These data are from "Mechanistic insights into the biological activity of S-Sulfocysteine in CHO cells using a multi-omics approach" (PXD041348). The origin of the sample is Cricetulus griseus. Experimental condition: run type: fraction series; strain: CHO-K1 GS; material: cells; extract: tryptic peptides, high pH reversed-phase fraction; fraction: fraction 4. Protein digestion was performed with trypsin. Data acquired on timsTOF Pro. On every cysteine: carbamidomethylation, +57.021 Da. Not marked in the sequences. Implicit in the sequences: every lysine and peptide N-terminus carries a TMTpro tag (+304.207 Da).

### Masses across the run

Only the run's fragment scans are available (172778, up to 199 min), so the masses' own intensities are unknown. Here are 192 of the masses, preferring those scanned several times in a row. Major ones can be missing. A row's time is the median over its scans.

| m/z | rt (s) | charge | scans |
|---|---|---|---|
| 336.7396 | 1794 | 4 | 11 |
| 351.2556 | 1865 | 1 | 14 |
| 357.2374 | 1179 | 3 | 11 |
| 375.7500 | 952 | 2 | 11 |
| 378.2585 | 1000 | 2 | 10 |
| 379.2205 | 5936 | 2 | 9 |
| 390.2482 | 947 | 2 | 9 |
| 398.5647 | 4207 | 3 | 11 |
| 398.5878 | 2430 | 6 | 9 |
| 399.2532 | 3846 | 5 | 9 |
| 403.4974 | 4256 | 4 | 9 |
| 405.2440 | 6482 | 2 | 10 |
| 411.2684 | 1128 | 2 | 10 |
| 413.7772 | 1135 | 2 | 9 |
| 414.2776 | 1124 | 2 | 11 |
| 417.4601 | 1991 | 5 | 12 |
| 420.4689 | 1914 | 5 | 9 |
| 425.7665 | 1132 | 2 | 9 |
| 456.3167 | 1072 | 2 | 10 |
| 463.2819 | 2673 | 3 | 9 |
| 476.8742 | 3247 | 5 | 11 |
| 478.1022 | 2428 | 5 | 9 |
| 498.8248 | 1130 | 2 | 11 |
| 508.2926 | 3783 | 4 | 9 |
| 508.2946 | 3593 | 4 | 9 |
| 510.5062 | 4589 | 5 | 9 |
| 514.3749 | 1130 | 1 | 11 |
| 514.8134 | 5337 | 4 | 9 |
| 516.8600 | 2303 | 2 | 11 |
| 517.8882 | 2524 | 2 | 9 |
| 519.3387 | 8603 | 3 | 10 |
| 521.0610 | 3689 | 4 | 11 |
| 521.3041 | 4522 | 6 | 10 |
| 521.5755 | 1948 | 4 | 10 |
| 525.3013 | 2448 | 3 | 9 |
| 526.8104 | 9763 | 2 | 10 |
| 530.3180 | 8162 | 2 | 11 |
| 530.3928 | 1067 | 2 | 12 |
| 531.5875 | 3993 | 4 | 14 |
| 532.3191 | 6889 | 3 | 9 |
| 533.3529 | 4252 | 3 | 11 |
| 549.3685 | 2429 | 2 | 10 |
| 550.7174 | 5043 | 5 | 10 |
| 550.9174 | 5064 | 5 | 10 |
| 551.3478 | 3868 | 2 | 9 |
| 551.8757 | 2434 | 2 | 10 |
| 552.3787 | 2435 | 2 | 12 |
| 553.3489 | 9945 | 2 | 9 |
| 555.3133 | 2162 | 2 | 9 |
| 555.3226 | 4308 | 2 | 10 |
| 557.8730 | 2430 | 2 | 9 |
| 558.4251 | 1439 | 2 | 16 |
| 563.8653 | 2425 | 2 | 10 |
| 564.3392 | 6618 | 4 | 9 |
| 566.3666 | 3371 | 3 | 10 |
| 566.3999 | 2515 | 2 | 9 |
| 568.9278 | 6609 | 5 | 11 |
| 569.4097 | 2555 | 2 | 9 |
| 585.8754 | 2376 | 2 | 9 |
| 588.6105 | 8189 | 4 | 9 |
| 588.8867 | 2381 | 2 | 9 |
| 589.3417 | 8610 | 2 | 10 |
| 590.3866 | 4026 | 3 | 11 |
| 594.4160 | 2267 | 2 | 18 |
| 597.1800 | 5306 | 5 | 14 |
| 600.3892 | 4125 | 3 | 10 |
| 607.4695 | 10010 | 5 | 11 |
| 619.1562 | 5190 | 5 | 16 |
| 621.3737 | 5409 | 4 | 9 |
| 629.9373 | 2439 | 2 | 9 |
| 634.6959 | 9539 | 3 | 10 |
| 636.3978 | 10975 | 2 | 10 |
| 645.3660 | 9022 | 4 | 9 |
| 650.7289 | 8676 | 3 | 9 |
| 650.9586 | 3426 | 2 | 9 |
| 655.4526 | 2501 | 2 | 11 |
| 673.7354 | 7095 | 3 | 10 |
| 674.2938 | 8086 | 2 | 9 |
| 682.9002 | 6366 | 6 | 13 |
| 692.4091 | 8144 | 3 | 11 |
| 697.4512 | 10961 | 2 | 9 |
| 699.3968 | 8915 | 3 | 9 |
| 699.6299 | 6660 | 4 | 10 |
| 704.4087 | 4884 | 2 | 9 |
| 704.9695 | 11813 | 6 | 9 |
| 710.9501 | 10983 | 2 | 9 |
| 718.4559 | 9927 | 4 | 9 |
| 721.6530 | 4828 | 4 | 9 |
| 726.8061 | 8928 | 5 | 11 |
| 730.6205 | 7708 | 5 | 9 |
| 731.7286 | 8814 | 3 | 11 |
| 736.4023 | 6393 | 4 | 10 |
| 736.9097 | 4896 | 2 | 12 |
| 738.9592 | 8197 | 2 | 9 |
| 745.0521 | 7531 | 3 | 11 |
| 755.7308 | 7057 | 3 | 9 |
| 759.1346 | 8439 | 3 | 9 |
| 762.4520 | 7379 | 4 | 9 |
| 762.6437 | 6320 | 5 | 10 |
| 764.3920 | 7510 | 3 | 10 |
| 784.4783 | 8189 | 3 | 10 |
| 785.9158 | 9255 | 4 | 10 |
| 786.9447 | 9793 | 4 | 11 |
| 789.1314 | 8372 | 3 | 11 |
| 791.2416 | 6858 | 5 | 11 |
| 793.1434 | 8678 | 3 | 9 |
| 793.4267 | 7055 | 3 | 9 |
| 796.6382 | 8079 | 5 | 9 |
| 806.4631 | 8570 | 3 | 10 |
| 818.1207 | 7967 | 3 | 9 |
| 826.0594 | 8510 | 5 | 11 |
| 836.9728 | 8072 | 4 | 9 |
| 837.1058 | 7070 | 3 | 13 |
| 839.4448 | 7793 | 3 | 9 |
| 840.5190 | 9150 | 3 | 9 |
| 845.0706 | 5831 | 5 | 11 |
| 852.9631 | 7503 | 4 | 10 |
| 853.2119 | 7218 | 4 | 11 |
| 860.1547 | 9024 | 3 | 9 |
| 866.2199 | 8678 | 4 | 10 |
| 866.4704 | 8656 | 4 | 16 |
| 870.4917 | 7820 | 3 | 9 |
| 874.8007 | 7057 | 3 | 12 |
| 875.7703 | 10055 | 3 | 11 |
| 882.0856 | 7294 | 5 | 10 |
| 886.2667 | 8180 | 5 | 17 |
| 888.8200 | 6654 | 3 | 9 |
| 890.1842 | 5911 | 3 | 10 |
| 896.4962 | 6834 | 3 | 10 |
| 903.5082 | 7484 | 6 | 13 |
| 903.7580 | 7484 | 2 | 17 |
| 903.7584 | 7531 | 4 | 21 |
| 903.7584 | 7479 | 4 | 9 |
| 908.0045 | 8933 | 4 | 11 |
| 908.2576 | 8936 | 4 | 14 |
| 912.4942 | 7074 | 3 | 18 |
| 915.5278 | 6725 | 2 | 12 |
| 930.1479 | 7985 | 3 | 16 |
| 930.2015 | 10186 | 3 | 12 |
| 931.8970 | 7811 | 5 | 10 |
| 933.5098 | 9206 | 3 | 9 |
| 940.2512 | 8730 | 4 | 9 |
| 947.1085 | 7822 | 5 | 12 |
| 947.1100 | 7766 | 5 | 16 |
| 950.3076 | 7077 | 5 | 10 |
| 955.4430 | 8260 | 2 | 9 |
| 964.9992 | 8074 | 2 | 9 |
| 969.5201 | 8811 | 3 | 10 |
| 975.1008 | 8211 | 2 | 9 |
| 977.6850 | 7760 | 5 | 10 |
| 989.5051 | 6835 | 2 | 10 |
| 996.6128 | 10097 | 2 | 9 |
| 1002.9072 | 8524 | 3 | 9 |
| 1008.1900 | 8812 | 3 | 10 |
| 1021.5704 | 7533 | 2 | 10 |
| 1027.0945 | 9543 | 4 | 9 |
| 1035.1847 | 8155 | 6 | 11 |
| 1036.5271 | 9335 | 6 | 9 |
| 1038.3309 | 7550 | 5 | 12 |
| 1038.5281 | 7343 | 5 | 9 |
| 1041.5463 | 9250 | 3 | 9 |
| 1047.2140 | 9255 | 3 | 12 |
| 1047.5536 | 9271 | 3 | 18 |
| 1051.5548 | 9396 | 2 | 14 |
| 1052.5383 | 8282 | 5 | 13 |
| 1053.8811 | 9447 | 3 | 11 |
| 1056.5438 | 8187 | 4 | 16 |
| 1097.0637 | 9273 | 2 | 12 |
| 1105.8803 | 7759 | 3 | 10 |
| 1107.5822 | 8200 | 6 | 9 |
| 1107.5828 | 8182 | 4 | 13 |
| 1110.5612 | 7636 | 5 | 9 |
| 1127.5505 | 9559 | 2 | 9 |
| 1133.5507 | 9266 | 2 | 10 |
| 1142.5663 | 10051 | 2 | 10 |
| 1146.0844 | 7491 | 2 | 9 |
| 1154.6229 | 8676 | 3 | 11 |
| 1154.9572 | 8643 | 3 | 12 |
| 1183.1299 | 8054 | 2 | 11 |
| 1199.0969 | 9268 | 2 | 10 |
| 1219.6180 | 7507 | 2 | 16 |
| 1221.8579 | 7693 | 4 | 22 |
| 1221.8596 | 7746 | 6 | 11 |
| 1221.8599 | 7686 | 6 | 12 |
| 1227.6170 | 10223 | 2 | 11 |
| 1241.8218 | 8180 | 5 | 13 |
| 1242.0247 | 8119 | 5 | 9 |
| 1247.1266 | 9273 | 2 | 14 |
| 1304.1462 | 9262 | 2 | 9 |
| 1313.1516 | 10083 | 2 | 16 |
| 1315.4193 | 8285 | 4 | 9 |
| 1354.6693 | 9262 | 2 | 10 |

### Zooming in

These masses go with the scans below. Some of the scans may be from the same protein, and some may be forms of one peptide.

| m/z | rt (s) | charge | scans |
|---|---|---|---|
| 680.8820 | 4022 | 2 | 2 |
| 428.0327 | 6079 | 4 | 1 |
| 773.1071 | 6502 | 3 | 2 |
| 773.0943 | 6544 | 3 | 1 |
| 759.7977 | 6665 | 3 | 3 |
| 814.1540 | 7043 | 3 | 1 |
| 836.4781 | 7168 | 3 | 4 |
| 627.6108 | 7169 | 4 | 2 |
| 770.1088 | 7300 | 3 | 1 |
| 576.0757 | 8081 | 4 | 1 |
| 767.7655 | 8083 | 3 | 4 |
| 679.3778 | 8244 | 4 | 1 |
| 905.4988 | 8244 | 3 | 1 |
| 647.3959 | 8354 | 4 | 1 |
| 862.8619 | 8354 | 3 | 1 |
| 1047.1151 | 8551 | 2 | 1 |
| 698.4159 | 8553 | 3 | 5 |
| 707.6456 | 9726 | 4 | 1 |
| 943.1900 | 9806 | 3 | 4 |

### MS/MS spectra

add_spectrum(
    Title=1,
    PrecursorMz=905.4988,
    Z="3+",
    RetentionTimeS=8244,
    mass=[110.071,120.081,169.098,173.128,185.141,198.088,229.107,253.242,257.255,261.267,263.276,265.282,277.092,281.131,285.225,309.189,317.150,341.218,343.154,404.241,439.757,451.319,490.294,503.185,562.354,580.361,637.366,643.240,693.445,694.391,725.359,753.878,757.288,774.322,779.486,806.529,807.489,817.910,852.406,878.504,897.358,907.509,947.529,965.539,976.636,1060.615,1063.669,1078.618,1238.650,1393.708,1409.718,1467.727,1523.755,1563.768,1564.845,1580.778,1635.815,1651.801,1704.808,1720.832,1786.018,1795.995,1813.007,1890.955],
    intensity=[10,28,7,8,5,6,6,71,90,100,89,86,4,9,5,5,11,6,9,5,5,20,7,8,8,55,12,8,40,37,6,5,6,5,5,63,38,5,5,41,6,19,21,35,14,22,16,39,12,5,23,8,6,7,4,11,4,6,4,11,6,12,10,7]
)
Suggested sequence: GQFGLASICNGGGGASAVLIEK 99%
From: Acetyl-CoA acetyltransferase, mitochondrial (Acat1, G3I0C8)
Assignments: 120.081: imm. F, 451.319: y1, 490.294: b2, 562.354: y2-H2O, 580.361: y2, 637.366: b3, 693.445: y3, 806.529: y4, 878.504: b6, 947.529: b7-H2O, 965.539: b7, 976.636: y6, 1060.615: b8-H2O, 1063.669: y7, 1078.618: b8, 1238.650: b9, 1409.718: b11, 1523.755: b13, 1580.778: b14, 1651.801: b15, 1720.832: b16-H2O, 1890.955: b18-H2O

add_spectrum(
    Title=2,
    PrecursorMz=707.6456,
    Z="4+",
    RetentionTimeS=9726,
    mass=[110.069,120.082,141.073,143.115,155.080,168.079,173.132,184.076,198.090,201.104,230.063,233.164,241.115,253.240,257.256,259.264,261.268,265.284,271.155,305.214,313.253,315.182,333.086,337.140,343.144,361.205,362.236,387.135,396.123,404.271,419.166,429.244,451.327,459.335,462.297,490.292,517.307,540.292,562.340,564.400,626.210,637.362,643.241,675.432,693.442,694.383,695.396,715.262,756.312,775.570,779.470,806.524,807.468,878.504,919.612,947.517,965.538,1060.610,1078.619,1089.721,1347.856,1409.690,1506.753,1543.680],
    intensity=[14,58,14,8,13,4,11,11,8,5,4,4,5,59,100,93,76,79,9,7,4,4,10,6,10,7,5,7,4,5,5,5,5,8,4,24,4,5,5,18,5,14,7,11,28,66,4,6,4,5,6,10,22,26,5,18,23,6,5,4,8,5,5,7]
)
Compared with scan 1, this peptide measures about 113.08 Da heavier. Shared peaks include that scan's b2, b3, b6, b7 and b8. Moved by the same mass: that scan's y1 to 564.400 (y2 here), y2 to 693.442 (y3 here), y3 to 806.524 (y4 here), y4 to 919.612 (y5 here), y6 to 1089.721 (y7 here).
Suggested sequence: GQFGLASICNGGGGASAVLIEKL 99%
From: Acetyl-CoA acetyltransferase, mitochondrial (Acat1, G3I0C8)
Assignments: 120.082: imm. F, 305.214: cleaved tag, 362.236: b1, 462.297: a2, 490.292: b2, 564.400: y2, 637.362: b3, 675.432: y3-H2O, 693.442: y3, 694.383: b4, 779.470: a5, 806.524: y4, 807.468: b5, 878.504: b6, 919.612: y5, 947.517: b7-H2O, 965.538: b7, 1060.610: b8-H2O, 1078.619: b8, 1089.721: y7, 1506.753: b13-NH3

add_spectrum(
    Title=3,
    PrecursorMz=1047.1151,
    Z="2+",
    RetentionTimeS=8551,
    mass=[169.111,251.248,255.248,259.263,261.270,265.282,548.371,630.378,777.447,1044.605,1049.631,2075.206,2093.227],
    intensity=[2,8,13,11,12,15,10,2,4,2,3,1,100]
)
Suggested sequence: PIDFPVAPAYAVPK 90%
From: Acetyl-CoA acetyltransferase, mitochondrial (Acat1, G3I0C8)
Assignments: 548.371: y2, 630.378: b3, 777.447: b4, 1044.605: b7, 1049.631: y7, 2093.227: precursor

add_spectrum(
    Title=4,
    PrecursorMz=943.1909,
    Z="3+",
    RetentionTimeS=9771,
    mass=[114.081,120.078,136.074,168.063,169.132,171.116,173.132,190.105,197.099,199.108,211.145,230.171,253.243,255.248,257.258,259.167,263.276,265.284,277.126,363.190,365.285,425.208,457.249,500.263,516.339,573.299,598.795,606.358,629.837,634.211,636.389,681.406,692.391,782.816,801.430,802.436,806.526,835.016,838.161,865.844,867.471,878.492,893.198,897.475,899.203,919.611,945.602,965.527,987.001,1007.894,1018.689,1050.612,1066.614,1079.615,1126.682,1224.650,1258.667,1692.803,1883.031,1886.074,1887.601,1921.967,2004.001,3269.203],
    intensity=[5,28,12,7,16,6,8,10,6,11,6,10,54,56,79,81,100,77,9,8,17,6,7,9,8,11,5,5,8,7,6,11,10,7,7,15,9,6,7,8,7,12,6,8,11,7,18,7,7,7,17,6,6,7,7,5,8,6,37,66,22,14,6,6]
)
The same neutral mass as scan 2, at another charge. The peaks in common include scan 2's b6, b7, y4 and y5.
Suggested sequence: GQFGLASICNGGGGASAVLIEKL 60%
From: Acetyl-CoA acetyltransferase, mitochondrial (Acat1, G3I0C8), if the peptide is right
Assignments: 120.078: imm. F, 681.406: y11^2, 806.526: y4, 878.492: b6, 919.611: y5, 965.527: b7, 1018.689: y6, 1224.650: y22-H2O^2, 2004.001: b19-H2O

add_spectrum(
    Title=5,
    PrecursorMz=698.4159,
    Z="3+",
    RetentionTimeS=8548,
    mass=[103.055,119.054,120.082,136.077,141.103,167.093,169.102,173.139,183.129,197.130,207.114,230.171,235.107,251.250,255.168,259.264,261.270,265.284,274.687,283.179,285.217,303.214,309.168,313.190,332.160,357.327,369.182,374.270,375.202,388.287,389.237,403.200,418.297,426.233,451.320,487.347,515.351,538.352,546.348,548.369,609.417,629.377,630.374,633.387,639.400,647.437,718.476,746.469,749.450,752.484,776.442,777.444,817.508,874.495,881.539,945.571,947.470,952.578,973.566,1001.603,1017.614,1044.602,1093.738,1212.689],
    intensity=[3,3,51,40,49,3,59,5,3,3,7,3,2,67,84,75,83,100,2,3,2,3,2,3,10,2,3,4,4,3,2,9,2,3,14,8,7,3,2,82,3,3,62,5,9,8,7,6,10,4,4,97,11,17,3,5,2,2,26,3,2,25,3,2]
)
The same neutral mass as scan 3, at another charge and at about the same time. The peaks in common include that scan's b3, b4, b7 and y2.
Suggested sequence: PIDFPVAPAYAVPK 99%
From: Acetyl-CoA acetyltransferase, mitochondrial (Acat1, G3I0C8)
Assignments: 120.082: imm. F, 136.077: imm. Y, 207.114: internal AY-CO, 235.107: internal AY, 274.687: y2^2, 332.160: internal PAY, 374.270: a1, 451.320: y1, 487.347: a2, 515.351: b2, 548.369: y2, 630.374: b3, 647.437: y3, 718.476: y4, 749.450: a4, 777.444: b4, 874.495: b5, 881.539: y5, 945.571: a6, 952.578: y6, 973.566: b6, 1044.602: b7, 1212.689: b9

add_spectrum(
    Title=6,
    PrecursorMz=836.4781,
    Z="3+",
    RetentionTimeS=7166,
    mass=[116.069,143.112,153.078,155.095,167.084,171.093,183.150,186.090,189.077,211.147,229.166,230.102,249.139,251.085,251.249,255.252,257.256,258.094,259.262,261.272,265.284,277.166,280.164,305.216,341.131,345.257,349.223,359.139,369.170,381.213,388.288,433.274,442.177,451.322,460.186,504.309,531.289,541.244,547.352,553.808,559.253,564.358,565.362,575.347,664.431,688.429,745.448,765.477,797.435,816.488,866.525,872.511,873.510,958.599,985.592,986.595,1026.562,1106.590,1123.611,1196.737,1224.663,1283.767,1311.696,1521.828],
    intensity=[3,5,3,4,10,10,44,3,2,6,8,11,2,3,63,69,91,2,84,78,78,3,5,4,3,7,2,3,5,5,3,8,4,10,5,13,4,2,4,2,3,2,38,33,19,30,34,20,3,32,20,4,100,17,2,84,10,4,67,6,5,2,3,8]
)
Suggested sequence: QAALGAGLPISTPCTTVNK 99%
From: Acetyl-CoA acetyltransferase, mitochondrial (Acat1, G3I0C8)
Assignments: 305.216: cleaved tag, 359.139: internal TPC, 433.274: b1, 451.322: y1, 460.186: internal TPCT, 504.309: b2, 547.352: a3, 559.253: internal PCTTV, 565.362: y2, 575.347: b3, 664.431: y3, 688.429: b4, 745.448: b5, 765.477: y4, 816.488: b6, 866.525: y5, 873.510: b7, 958.599: a8, 986.595: b8, 1026.562: y6, 1106.590: y7-NH3, 1123.611: y7, 1196.737: b10, 1224.663: y8, 1283.767: b11, 1311.696: y9, 1521.828: y11

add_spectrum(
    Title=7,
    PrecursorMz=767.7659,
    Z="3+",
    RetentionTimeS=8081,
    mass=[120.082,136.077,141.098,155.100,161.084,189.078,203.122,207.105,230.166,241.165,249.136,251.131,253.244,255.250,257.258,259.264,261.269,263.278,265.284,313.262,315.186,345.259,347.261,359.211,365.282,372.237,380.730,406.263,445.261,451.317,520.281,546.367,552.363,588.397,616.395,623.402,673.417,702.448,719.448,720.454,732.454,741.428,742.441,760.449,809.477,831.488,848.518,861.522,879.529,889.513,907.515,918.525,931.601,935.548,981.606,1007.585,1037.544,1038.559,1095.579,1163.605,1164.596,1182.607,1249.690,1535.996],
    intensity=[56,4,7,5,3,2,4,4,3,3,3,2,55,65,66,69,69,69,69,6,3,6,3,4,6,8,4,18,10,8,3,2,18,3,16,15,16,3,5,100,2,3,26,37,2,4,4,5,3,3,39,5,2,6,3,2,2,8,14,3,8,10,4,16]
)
Suggested sequence: TPIGSFMGSLASQPATK 99%
From: Acetyl-CoA acetyltransferase, mitochondrial (Acat1, G3I0C8)
Assignments: 120.082: imm. F, 406.263: b1, 451.317: y1, 552.363: y2, 588.397: a3, 616.395: b3, 623.402: y3, 673.417: b4, 702.448: y4-H2O, 720.454: y4, 732.454: a5, 742.441: b5-H2O, 760.449: b5, 831.488: y5-NH3, 848.518: y5, 889.513: b6-H2O, 907.515: b6, 918.525: y6-NH3, 935.548: y6, 1038.559: b7, 1095.579: b8, 1164.596: b9-H2O, 1182.607: b9

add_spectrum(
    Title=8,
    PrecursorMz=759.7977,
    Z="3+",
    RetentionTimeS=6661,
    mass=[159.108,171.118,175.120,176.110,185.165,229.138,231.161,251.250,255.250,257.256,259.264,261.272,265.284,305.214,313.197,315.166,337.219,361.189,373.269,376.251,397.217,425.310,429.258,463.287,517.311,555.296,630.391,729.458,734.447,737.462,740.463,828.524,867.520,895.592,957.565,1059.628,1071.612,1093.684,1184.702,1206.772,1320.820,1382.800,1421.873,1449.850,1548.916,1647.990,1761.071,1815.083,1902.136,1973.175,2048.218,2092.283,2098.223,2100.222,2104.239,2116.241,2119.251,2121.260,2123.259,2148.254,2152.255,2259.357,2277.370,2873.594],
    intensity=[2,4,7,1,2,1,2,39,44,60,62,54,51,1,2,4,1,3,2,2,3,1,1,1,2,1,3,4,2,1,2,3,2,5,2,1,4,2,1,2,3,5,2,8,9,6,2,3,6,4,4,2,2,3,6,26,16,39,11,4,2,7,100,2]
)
Suggested sequence: ASKPTLNEVVIVSGVR 90%
From: Acetyl-CoA acetyltransferase, mitochondrial (Acat1, G3I0C8)
Assignments: 175.120: y1, 305.214: cleaved tag, 313.197: y3-H2O, 376.251: b1, 463.287: b2, 517.311: y5, 630.391: y6, 729.458: y7, 828.524: y8, 895.592: b3, 957.565: y9, 1071.612: y10, 1093.684: b5, 1184.702: y11, 1206.772: b6, 1320.820: b7, 1382.800: y13, 1449.850: b8, 1548.916: b9, 1647.990: b10, 1761.071: b11, 1815.083: y14, 1902.136: y15, 2277.370: precursor

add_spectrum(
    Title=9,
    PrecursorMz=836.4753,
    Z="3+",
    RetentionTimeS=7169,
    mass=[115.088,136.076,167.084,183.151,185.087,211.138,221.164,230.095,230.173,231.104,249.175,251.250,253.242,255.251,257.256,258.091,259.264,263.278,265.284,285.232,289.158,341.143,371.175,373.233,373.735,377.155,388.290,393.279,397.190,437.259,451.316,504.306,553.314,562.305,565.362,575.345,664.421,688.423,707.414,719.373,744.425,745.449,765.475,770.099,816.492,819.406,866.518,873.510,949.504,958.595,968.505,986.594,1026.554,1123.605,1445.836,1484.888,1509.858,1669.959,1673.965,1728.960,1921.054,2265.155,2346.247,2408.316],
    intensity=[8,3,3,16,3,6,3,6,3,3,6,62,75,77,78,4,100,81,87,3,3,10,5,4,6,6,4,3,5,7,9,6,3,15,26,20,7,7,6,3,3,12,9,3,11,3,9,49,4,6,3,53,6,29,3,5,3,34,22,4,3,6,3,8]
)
Same precursor as scan 6 and at about the same time. Shared peaks include scan 6's b8, y1, y2, y3, y4, y5, y6 and y7.
Suggested sequence: QAALGAGLPISTPCTTVNK 99%
From: Acetyl-CoA acetyltransferase, mitochondrial (Acat1, G3I0C8)
Assignments: 451.316: y1, 504.306: b2, 562.305: y7^2, 565.362: y2, 575.345: b3, 664.421: y3, 688.423: b4, 745.449: b5, 765.475: y4, 816.492: b6, 866.518: y5, 873.510: b7, 958.595: a8, 986.594: b8, 1026.554: y6, 1123.605: y7

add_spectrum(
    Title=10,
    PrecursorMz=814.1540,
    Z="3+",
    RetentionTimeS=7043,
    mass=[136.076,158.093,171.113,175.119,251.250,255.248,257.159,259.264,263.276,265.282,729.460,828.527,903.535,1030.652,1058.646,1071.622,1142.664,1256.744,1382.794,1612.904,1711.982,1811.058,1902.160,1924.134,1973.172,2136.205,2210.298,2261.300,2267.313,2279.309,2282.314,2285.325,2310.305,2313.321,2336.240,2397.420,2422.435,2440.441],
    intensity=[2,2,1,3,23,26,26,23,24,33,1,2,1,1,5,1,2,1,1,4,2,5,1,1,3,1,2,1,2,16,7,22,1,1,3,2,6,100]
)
Against scan 8, this peptide measures about 163.07 Da heavier. Shared peaks include scan 8's y1, y7, y8, y10 and y13. Shifted by that mass: that scan's b3 to 1058.646 (b4 here), b5 to 1256.744 (b6 here), b8 to 1612.904 (b9 here), b9 to 1711.982 (b10 here), b10 to 1811.058 (b11 here).
Suggested sequence: YASKPTLNEVVIVSGVR 99%
From: Acetyl-CoA acetyltransferase, mitochondrial (Acat1, G3I0C8)
Assignments: 136.076: imm. Y, 158.093: y1-NH3, 175.119: y1, 257.159: y2-NH3, 729.460: y7, 828.527: y8, 1030.652: a4, 1058.646: b4, 1071.622: y10, 1256.744: b6, 1382.794: y13, 1612.904: b9, 1711.982: b10, 1811.058: b11, 1924.134: b12, 1973.172: y16, 2440.441: precursor

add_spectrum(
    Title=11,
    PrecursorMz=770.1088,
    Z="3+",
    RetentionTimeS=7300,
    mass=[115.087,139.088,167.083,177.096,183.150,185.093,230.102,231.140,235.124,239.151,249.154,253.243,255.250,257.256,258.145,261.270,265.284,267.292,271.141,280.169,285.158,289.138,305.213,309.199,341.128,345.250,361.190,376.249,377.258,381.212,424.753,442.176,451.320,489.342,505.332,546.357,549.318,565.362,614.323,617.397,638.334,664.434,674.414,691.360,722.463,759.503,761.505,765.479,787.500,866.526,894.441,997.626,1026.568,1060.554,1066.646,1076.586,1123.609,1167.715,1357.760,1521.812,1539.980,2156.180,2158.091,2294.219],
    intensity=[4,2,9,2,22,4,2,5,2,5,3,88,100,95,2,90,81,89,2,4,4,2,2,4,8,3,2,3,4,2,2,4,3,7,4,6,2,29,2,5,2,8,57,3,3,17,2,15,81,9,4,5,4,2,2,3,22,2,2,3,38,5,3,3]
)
Against scan 9, the neutral mass is about 199.10 Da lighter. Recurring here: that scan's y1, y2, y3, y4, y5, y6 and y7. Shifted by that mass: that scan's b3 to 376.249 (b1 here), b5 to 546.357 (b3 here), b6 to 617.397 (b4 here), b7 to 674.414 (b5 here), b8 to 787.500 (b6 here).
Suggested sequence: ALGAGLPISTPCTTVNK 99%
From: Acetyl-CoA acetyltransferase, mitochondrial (Acat1, G3I0C8)
Assignments: 305.213: cleaved tag, 376.249: b1, 451.320: y1, 489.342: b2, 546.357: b3, 565.362: y2, 617.397: b4, 664.434: y3, 674.414: b5, 759.503: a6, 765.479: y4, 787.500: b6, 866.526: y5, 997.626: b8, 1026.568: y6, 1066.646: b9-H2O, 1123.609: y7, 1167.715: b10-H2O, 1521.812: y11

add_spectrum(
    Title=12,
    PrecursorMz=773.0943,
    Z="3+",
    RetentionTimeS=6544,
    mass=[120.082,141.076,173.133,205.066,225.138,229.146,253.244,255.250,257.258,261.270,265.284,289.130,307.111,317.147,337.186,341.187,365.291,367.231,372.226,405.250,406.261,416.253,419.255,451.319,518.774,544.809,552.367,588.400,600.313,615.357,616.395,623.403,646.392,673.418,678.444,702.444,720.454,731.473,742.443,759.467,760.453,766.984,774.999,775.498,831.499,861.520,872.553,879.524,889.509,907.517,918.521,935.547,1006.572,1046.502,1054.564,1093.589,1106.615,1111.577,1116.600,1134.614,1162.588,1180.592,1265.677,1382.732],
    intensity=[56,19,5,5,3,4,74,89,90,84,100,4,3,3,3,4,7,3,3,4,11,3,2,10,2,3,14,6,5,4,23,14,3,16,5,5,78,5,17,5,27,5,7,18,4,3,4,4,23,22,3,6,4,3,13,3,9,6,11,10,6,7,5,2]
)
Relative to scan 7, this peptide measures about 15.99 Da heavier. Shared peaks include scan 7's b4, b5, b6, y1, y2, y3, y4 and y6. Shifted by that mass: scan 7's b7 to 1054.564, b8 to 1111.577.
Suggested sequence: TPIGSFM[+15.9949]GSLASQPATK 99%
From: Acetyl-CoA acetyltransferase, mitochondrial (Acat1, G3I0C8)
Assignments: 120.082: imm. F, 406.261: b1, 416.253: y5-NH3^2, 451.319: y1, 552.367: y2, 588.400: a3, 616.395: b3, 623.403: y3, 673.418: b4, 702.444: y4-H2O, 720.454: y4, 742.443: b5-H2O, 760.453: b5, 879.524: a6, 889.509: b6-H2O, 907.517: b6, 918.521: y6-NH3, 935.547: y6, 1006.572: y7, 1054.564: b7, 1111.577: b8, 1134.614: b9-CH4SO, 1180.592: b9-H2O, 1382.732: b11

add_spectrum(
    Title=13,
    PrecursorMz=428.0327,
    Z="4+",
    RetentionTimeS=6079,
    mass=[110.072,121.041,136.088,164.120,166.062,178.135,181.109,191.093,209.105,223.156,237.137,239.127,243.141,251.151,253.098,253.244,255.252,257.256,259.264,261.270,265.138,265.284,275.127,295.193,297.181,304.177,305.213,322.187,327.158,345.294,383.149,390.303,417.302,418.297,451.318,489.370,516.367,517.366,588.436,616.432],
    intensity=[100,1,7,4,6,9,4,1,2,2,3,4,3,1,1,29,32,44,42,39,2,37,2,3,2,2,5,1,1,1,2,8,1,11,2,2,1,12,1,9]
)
Suggested sequence: IVVHLAHALK 90%
From: Acetyl-CoA acetyltransferase, mitochondrial (Acat1, G3I0C8)
Assignments: 110.072: imm. H, 305.213: cleaved tag, 322.187: internal HLA, 390.303: a1, 418.297: b1, 451.318: y1, 489.370: a2, 517.366: b2, 588.436: a3, 616.432: b3

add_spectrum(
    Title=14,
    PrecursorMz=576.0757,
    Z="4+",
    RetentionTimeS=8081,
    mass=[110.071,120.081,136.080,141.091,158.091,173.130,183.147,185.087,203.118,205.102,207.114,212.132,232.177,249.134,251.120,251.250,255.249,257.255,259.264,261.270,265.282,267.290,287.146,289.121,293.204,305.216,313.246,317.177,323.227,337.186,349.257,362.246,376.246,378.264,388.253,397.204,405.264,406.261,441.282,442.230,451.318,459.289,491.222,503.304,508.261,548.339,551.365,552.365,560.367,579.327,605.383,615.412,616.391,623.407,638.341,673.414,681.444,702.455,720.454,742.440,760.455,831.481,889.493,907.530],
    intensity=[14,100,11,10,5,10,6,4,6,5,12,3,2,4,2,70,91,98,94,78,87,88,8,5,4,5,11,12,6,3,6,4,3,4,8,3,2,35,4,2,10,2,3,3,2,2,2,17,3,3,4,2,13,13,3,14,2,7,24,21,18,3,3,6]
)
Same neutral mass as scan 7, at another charge and at about the same time. Shared peaks include scan 7's b3, b4, b5, b6, y1, y2, y3 and y4.
Suggested sequence: TPIGSFMGSLASQPATK 99%
From: Acetyl-CoA acetyltransferase, mitochondrial (Acat1, G3I0C8)
Assignments: 120.081: imm. F, 378.264: a1, 406.261: b1, 451.318: y1, 552.365: y2, 605.383: y3-H2O, 616.391: b3, 623.407: y3, 673.414: b4, 702.455: y4-H2O, 720.454: y4, 742.440: b5-H2O, 760.455: b5, 831.481: y5-NH3, 889.493: b6-H2O, 907.530: b6

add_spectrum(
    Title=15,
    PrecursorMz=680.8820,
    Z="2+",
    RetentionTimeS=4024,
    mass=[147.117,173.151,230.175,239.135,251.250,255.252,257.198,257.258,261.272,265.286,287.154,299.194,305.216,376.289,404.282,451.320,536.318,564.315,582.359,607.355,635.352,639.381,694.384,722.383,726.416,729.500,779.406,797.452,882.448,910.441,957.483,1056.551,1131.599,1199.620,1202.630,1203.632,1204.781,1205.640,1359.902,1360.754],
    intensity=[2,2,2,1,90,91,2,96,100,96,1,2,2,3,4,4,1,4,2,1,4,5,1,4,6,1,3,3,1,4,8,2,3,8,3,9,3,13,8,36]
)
Suggested sequence: VCASGMK 90%
From: Acetyl-CoA acetyltransferase, mitochondrial (Acat1, G3I0C8)
Assignments: 305.216: cleaved tag, 376.289: a1, 404.282: b1, 451.320: y1, 536.318: a2, 564.315: b2, 582.359: y2, 607.355: a3, 635.352: b3, 639.381: y3, 694.384: a4, 722.383: b4, 726.416: y4, 779.406: b5, 797.452: y5, 882.448: a6, 910.441: b6, 957.483: y6, 1360.754: precursor

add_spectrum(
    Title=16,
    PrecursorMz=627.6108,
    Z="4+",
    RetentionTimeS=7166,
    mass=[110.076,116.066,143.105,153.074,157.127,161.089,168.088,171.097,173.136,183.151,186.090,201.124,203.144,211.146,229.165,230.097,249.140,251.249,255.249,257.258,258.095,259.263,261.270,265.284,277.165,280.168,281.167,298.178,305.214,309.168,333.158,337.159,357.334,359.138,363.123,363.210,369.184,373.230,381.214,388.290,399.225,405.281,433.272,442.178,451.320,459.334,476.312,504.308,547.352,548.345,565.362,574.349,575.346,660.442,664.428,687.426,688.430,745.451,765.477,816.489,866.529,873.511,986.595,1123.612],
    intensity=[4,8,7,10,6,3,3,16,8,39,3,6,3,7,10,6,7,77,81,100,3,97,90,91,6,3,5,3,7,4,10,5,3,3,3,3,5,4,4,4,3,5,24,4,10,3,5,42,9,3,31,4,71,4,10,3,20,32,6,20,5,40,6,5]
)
The same neutral mass as scan 6, in a different charge state and at about the same time. Recurring here: that scan's b7, b8, y1, y2, y3, y4, y5 and y7.
Suggested sequence: QAALGAGLPISTPCTTVNK 99%
From: Acetyl-CoA acetyltransferase, mitochondrial (Acat1, G3I0C8)
Assignments: 298.178: internal PIS, 305.214: cleaved tag, 359.138: internal TPC, 399.225: internal PIST, 405.281: a1, 433.272: b1, 451.320: y1, 476.312: a2, 504.308: b2, 547.352: a3, 565.362: y2, 575.346: b3, 664.428: y3, 688.430: b4, 745.451: b5, 765.477: y4, 816.489: b6, 866.529: y5, 873.511: b7, 986.595: b8, 1123.612: y7

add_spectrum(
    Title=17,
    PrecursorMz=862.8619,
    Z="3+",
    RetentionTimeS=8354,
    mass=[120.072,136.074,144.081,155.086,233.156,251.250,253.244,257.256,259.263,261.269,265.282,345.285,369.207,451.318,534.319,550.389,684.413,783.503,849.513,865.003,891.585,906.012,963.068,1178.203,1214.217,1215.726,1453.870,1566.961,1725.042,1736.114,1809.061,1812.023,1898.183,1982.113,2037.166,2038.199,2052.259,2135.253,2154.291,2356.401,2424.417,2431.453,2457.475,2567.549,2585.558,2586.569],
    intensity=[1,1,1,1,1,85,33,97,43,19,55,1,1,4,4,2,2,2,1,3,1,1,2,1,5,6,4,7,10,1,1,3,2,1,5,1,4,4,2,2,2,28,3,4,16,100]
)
Suggested sequence: GATPYGGIKLEDLIVK 90%
From: Acetyl-CoA acetyltransferase, mitochondrial (Acat1, G3I0C8)
Assignments: 136.074: imm. Y, 451.318: y1, 534.319: b3, 550.389: y2, 783.503: y8^2, 891.585: y5, 906.012: b12^2, 1453.870: b9, 1566.961: b10, 1736.114: y10, 2037.166: b14, 2154.291: y14, 2586.569: precursor

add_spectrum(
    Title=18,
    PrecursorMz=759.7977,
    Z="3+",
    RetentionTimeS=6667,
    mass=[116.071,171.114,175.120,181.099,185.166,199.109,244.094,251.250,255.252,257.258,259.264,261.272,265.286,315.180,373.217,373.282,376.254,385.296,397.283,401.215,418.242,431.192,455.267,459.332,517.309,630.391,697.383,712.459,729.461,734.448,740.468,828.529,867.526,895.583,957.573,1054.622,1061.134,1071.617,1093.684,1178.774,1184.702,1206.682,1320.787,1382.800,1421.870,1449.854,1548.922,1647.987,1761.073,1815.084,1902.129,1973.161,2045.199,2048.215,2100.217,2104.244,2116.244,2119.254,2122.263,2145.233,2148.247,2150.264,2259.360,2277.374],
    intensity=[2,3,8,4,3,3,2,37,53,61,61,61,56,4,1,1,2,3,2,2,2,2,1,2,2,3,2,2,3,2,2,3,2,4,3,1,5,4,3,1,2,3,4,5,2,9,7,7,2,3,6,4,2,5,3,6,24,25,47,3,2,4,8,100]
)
Same precursor as scan 8 and at about the same time. Recurring here: that scan's y7, y8, y9, y10, y11, y13, y14 and y15.
Suggested sequence: ASKPTLNEVVIVSGVR 90%
From: Acetyl-CoA acetyltransferase, mitochondrial (Acat1, G3I0C8)
Assignments: 175.120: y1, 376.254: b1, 401.215: y4-NH3, 418.242: y4, 517.309: y5, 630.391: y6, 729.461: y7, 828.529: y8, 895.583: b3, 957.573: y9, 1071.617: y10, 1093.684: b5, 1184.702: y11, 1382.800: y13, 1449.854: b8, 1548.922: b9, 1647.987: b10, 1761.073: b11, 1815.084: y14, 1902.129: y15, 2277.374: precursor

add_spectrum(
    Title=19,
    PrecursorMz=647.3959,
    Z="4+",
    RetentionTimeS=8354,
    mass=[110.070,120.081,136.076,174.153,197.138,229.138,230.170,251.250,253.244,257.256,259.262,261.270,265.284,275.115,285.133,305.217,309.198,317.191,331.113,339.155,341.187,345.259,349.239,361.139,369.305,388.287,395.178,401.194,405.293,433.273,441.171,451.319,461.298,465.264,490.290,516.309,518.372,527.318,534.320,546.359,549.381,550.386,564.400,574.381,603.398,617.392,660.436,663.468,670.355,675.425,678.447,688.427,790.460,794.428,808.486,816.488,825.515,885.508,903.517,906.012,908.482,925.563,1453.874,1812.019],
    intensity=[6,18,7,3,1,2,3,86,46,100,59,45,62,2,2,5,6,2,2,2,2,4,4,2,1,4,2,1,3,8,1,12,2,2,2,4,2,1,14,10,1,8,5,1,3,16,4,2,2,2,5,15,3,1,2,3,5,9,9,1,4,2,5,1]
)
Same neutral mass as scan 17, at another charge and at about the same time. The peaks in common include scan 17's b3, b9, b12^2, y1 and y2.
Suggested sequence: GATPYGGIKLEDLIVK 90%
From: Acetyl-CoA acetyltransferase, mitochondrial (Acat1, G3I0C8)
Assignments: 136.076: imm. Y, 433.273: b2, 451.319: y1, 516.309: b3-H2O, 534.320: b3, 550.386: y2, 663.468: y3, 794.428: b5, 906.012: b12^2, 908.482: b7, 1453.874: b9
Apparently also in the isolation window: QLAAQSLVFNLK (3+, m/z 647.40): 546.359: b2, 564.400: y2, 617.392: b3, 678.447: y3, 688.427: b4, 816.488: b5, 825.515: y4, 903.517: b6

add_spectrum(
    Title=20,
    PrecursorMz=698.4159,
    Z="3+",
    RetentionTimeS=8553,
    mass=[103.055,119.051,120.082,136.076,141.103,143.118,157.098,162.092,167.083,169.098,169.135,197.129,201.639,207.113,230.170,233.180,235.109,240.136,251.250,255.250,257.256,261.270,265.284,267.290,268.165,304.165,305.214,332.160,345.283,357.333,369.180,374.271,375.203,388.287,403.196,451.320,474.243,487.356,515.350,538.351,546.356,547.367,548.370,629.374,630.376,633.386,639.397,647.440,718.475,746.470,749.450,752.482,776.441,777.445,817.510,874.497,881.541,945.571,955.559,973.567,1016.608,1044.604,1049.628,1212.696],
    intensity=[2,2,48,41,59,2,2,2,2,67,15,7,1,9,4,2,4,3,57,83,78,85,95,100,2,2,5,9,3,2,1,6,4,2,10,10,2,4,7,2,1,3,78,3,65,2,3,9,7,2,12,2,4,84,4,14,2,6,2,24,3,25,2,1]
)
Same precursor as scan 5 and at about the same time. The peaks in common include scan 5's b6, b7, b9, y1, y2, y3, y4 and y5.
Suggested sequence: PIDFPVAPAYAVPK 99%
From: Acetyl-CoA acetyltransferase, mitochondrial (Acat1, G3I0C8)
Assignments: 120.082: imm. F, 136.076: imm. Y, 240.136: internal APA, 268.165: internal PVA, 305.214: cleaved tag, 332.160: internal PAY, 374.271: a1, 403.196: internal APAY, 451.320: y1, 487.356: a2, 515.350: b2, 548.370: y2, 630.376: b3, 647.440: y3, 718.475: y4, 749.450: a4, 777.445: b4, 874.497: b5, 881.541: y5, 945.571: a6, 955.559: b6-H2O, 973.567: b6, 1016.608: a7, 1044.604: b7, 1049.628: y7, 1212.696: b9

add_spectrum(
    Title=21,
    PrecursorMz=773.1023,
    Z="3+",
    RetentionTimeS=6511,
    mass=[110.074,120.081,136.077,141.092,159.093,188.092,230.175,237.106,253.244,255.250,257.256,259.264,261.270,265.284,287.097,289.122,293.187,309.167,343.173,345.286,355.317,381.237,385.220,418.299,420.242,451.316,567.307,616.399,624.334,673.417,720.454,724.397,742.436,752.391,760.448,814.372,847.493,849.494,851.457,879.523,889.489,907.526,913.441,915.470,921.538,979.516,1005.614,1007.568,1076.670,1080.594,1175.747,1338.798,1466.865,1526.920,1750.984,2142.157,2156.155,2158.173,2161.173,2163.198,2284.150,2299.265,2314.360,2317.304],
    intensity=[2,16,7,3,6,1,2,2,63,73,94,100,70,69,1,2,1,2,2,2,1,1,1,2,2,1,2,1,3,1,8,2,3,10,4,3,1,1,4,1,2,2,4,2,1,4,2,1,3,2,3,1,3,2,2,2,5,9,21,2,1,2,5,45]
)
The same precursor as scan 12. Recurring here: scan 12's b3, b4, b5, b6, y1 and y4.
Suggested sequence: TPIGSFM[+15.9949]GSLASQPATK 90%
From: Acetyl-CoA acetyltransferase, mitochondrial (Acat1, G3I0C8)
Assignments: 120.081: imm. F, 451.316: y1, 616.399: b3, 673.417: b4, 720.454: y4, 742.436: b5-H2O, 760.448: b5, 851.457: y14^2, 879.523: a6, 907.526: b6

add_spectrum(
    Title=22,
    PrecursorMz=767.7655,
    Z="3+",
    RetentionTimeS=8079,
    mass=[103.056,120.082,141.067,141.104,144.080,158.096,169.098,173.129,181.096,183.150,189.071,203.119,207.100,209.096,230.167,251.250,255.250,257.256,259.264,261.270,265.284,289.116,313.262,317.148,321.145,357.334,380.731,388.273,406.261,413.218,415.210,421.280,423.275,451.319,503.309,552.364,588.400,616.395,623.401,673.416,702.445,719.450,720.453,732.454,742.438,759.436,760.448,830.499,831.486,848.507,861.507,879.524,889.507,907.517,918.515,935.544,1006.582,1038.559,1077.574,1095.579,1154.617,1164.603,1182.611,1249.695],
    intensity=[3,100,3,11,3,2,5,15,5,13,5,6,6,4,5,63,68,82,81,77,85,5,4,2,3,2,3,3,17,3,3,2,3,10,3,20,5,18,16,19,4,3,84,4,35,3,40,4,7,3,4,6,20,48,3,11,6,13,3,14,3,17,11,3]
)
The same neutral mass as scan 14, in a different charge state and at about the same time. The peaks in common include that scan's b3, b4, b5, b6, y1, y2, y3 and y4.
Suggested sequence: TPIGSFMGSLASQPATK 99%
From: Acetyl-CoA acetyltransferase, mitochondrial (Acat1, G3I0C8)
Assignments: 120.082: imm. F, 169.098: internal PA, 406.261: b1, 451.319: y1, 503.309: b2, 552.364: y2, 588.400: a3, 616.395: b3, 623.401: y3, 673.416: b4, 702.445: y4-H2O, 720.453: y4, 732.454: a5, 742.438: b5-H2O, 760.448: b5, 830.499: y5-H2O, 831.486: y5-NH3, 848.507: y5, 879.524: a6, 889.507: b6-H2O, 907.517: b6, 918.515: y6-NH3, 935.544: y6, 1006.582: y7, 1038.559: b7, 1077.574: b8-H2O, 1095.579: b8, 1154.617: a9, 1164.603: b9-H2O, 1182.611: b9

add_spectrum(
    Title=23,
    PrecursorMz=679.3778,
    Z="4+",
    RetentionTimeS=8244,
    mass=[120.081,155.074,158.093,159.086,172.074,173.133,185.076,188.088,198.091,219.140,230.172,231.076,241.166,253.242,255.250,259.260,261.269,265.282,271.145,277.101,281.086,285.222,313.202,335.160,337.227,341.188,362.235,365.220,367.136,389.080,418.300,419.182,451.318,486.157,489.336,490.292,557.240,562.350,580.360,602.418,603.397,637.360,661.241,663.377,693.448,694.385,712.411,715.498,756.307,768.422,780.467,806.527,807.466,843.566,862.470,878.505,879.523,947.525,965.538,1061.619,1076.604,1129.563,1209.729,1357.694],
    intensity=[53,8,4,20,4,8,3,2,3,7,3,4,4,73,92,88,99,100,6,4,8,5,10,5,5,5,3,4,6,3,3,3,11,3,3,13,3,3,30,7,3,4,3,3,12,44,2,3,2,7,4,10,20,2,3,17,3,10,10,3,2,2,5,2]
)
Same neutral mass as scan 1, at another charge and at about the same time. Shared peaks include that scan's b2, b3, b6, b7, y1, y2, y3 and y4.
Suggested sequence: GQFGLASICNGGGGASAVLIEK 99%
From: Acetyl-CoA acetyltransferase, mitochondrial (Acat1, G3I0C8)
Assignments: 120.081: imm. F, 362.235: b1, 451.318: y1, 490.292: b2, 562.350: y2-H2O, 580.360: y2, 637.360: b3, 693.448: y3, 694.385: b4, 806.527: y4, 807.466: b5, 878.505: b6, 947.525: b7-H2O, 965.538: b7

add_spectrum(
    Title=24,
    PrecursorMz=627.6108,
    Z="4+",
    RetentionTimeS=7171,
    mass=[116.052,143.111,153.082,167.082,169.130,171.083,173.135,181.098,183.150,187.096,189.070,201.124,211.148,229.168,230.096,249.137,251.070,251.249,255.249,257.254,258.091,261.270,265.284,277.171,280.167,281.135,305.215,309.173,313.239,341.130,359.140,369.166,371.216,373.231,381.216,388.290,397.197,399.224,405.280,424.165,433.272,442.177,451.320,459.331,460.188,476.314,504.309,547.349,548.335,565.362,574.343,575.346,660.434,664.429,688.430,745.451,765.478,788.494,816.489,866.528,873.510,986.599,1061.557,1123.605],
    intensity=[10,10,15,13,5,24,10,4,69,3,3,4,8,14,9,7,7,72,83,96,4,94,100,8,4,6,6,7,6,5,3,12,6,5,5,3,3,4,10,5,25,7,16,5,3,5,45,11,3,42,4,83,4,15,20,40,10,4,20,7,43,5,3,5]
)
Same precursor as scan 16 and at about the same time. The peaks in common include that scan's b7, b8, y1, y2, y3, y4, y5 and y7.
Suggested sequence: QAALGAGLPISTPCTTVNK 99%
From: Acetyl-CoA acetyltransferase, mitochondrial (Acat1, G3I0C8)
Assignments: 305.215: cleaved tag, 341.130: internal TPC-H2O, 359.140: internal TPC, 399.224: internal PIST, 405.280: a1, 433.272: b1, 451.320: y1, 460.188: internal TPCT, 476.314: a2, 504.309: b2, 547.349: a3, 548.335: y2-NH3, 565.362: y2, 575.346: b3, 660.434: a4, 664.429: y3, 688.430: b4, 745.451: b5, 765.478: y4, 788.494: a6, 816.489: b6, 866.528: y5, 873.510: b7, 986.599: b8, 1123.605: y7

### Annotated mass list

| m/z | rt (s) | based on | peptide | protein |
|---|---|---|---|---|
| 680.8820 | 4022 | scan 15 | VCASGMK | Acat1 |
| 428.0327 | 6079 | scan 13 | IVVHLAHALK | Acat1 |
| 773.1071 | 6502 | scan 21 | TPIGSFM[+15.9949]GSLASQPATK | Acat1 |
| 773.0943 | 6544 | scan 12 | TPIGSFM[+15.9949]GSLASQPATK | Acat1 |
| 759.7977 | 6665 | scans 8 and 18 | ASKPTLNEVVIVSGVR | Acat1 |
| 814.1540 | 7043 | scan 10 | YASKPTLNEVVIVSGVR | Acat1 |
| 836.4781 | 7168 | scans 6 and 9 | QAALGAGLPISTPCTTVNK | Acat1 |
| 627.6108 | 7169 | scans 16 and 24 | QAALGAGLPISTPCTTVNK | Acat1 |
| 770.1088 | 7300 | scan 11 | ALGAGLPISTPCTTVNK | Acat1 |
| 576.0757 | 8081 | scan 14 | TPIGSFMGSLASQPATK | Acat1 |
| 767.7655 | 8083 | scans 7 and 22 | TPIGSFMGSLASQPATK | Acat1 |
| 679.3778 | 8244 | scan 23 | GQFGLASICNGGGGASAVLIEK | Acat1 |
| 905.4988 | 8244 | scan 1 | GQFGLASICNGGGGASAVLIEK | Acat1 |
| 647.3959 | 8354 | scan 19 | GATPYGGIKLEDLIVK | Acat1 |
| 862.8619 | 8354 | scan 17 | GATPYGGIKLEDLIVK | Acat1 |
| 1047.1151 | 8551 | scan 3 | PIDFPVAPAYAVPK | Acat1 |
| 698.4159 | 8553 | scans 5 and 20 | PIDFPVAPAYAVPK | Acat1 |
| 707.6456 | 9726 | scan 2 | GQFGLASICNGGGGASAVLIEKL | Acat1 |
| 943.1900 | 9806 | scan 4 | GQFGLASICNGGGGASAVLIEKL (uncertain) | Acat1, if the peptide is right |

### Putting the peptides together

- Scans 1, 2, 3, 5, 6, 7, 8, 9, 10, 11, 12, 13, 14, 15, 16, 17, 18, 19, 20, 21, 22, 23 and 24: 11 peptides of Acetyl-CoA acetyltransferase, mitochondrial (Acat1, G3I0C8). These scans cover residues 30-63, 103-128, 163-178, 319-332, 391-400 and 402-424 of its 424 residues. Scan 4 may belong here too.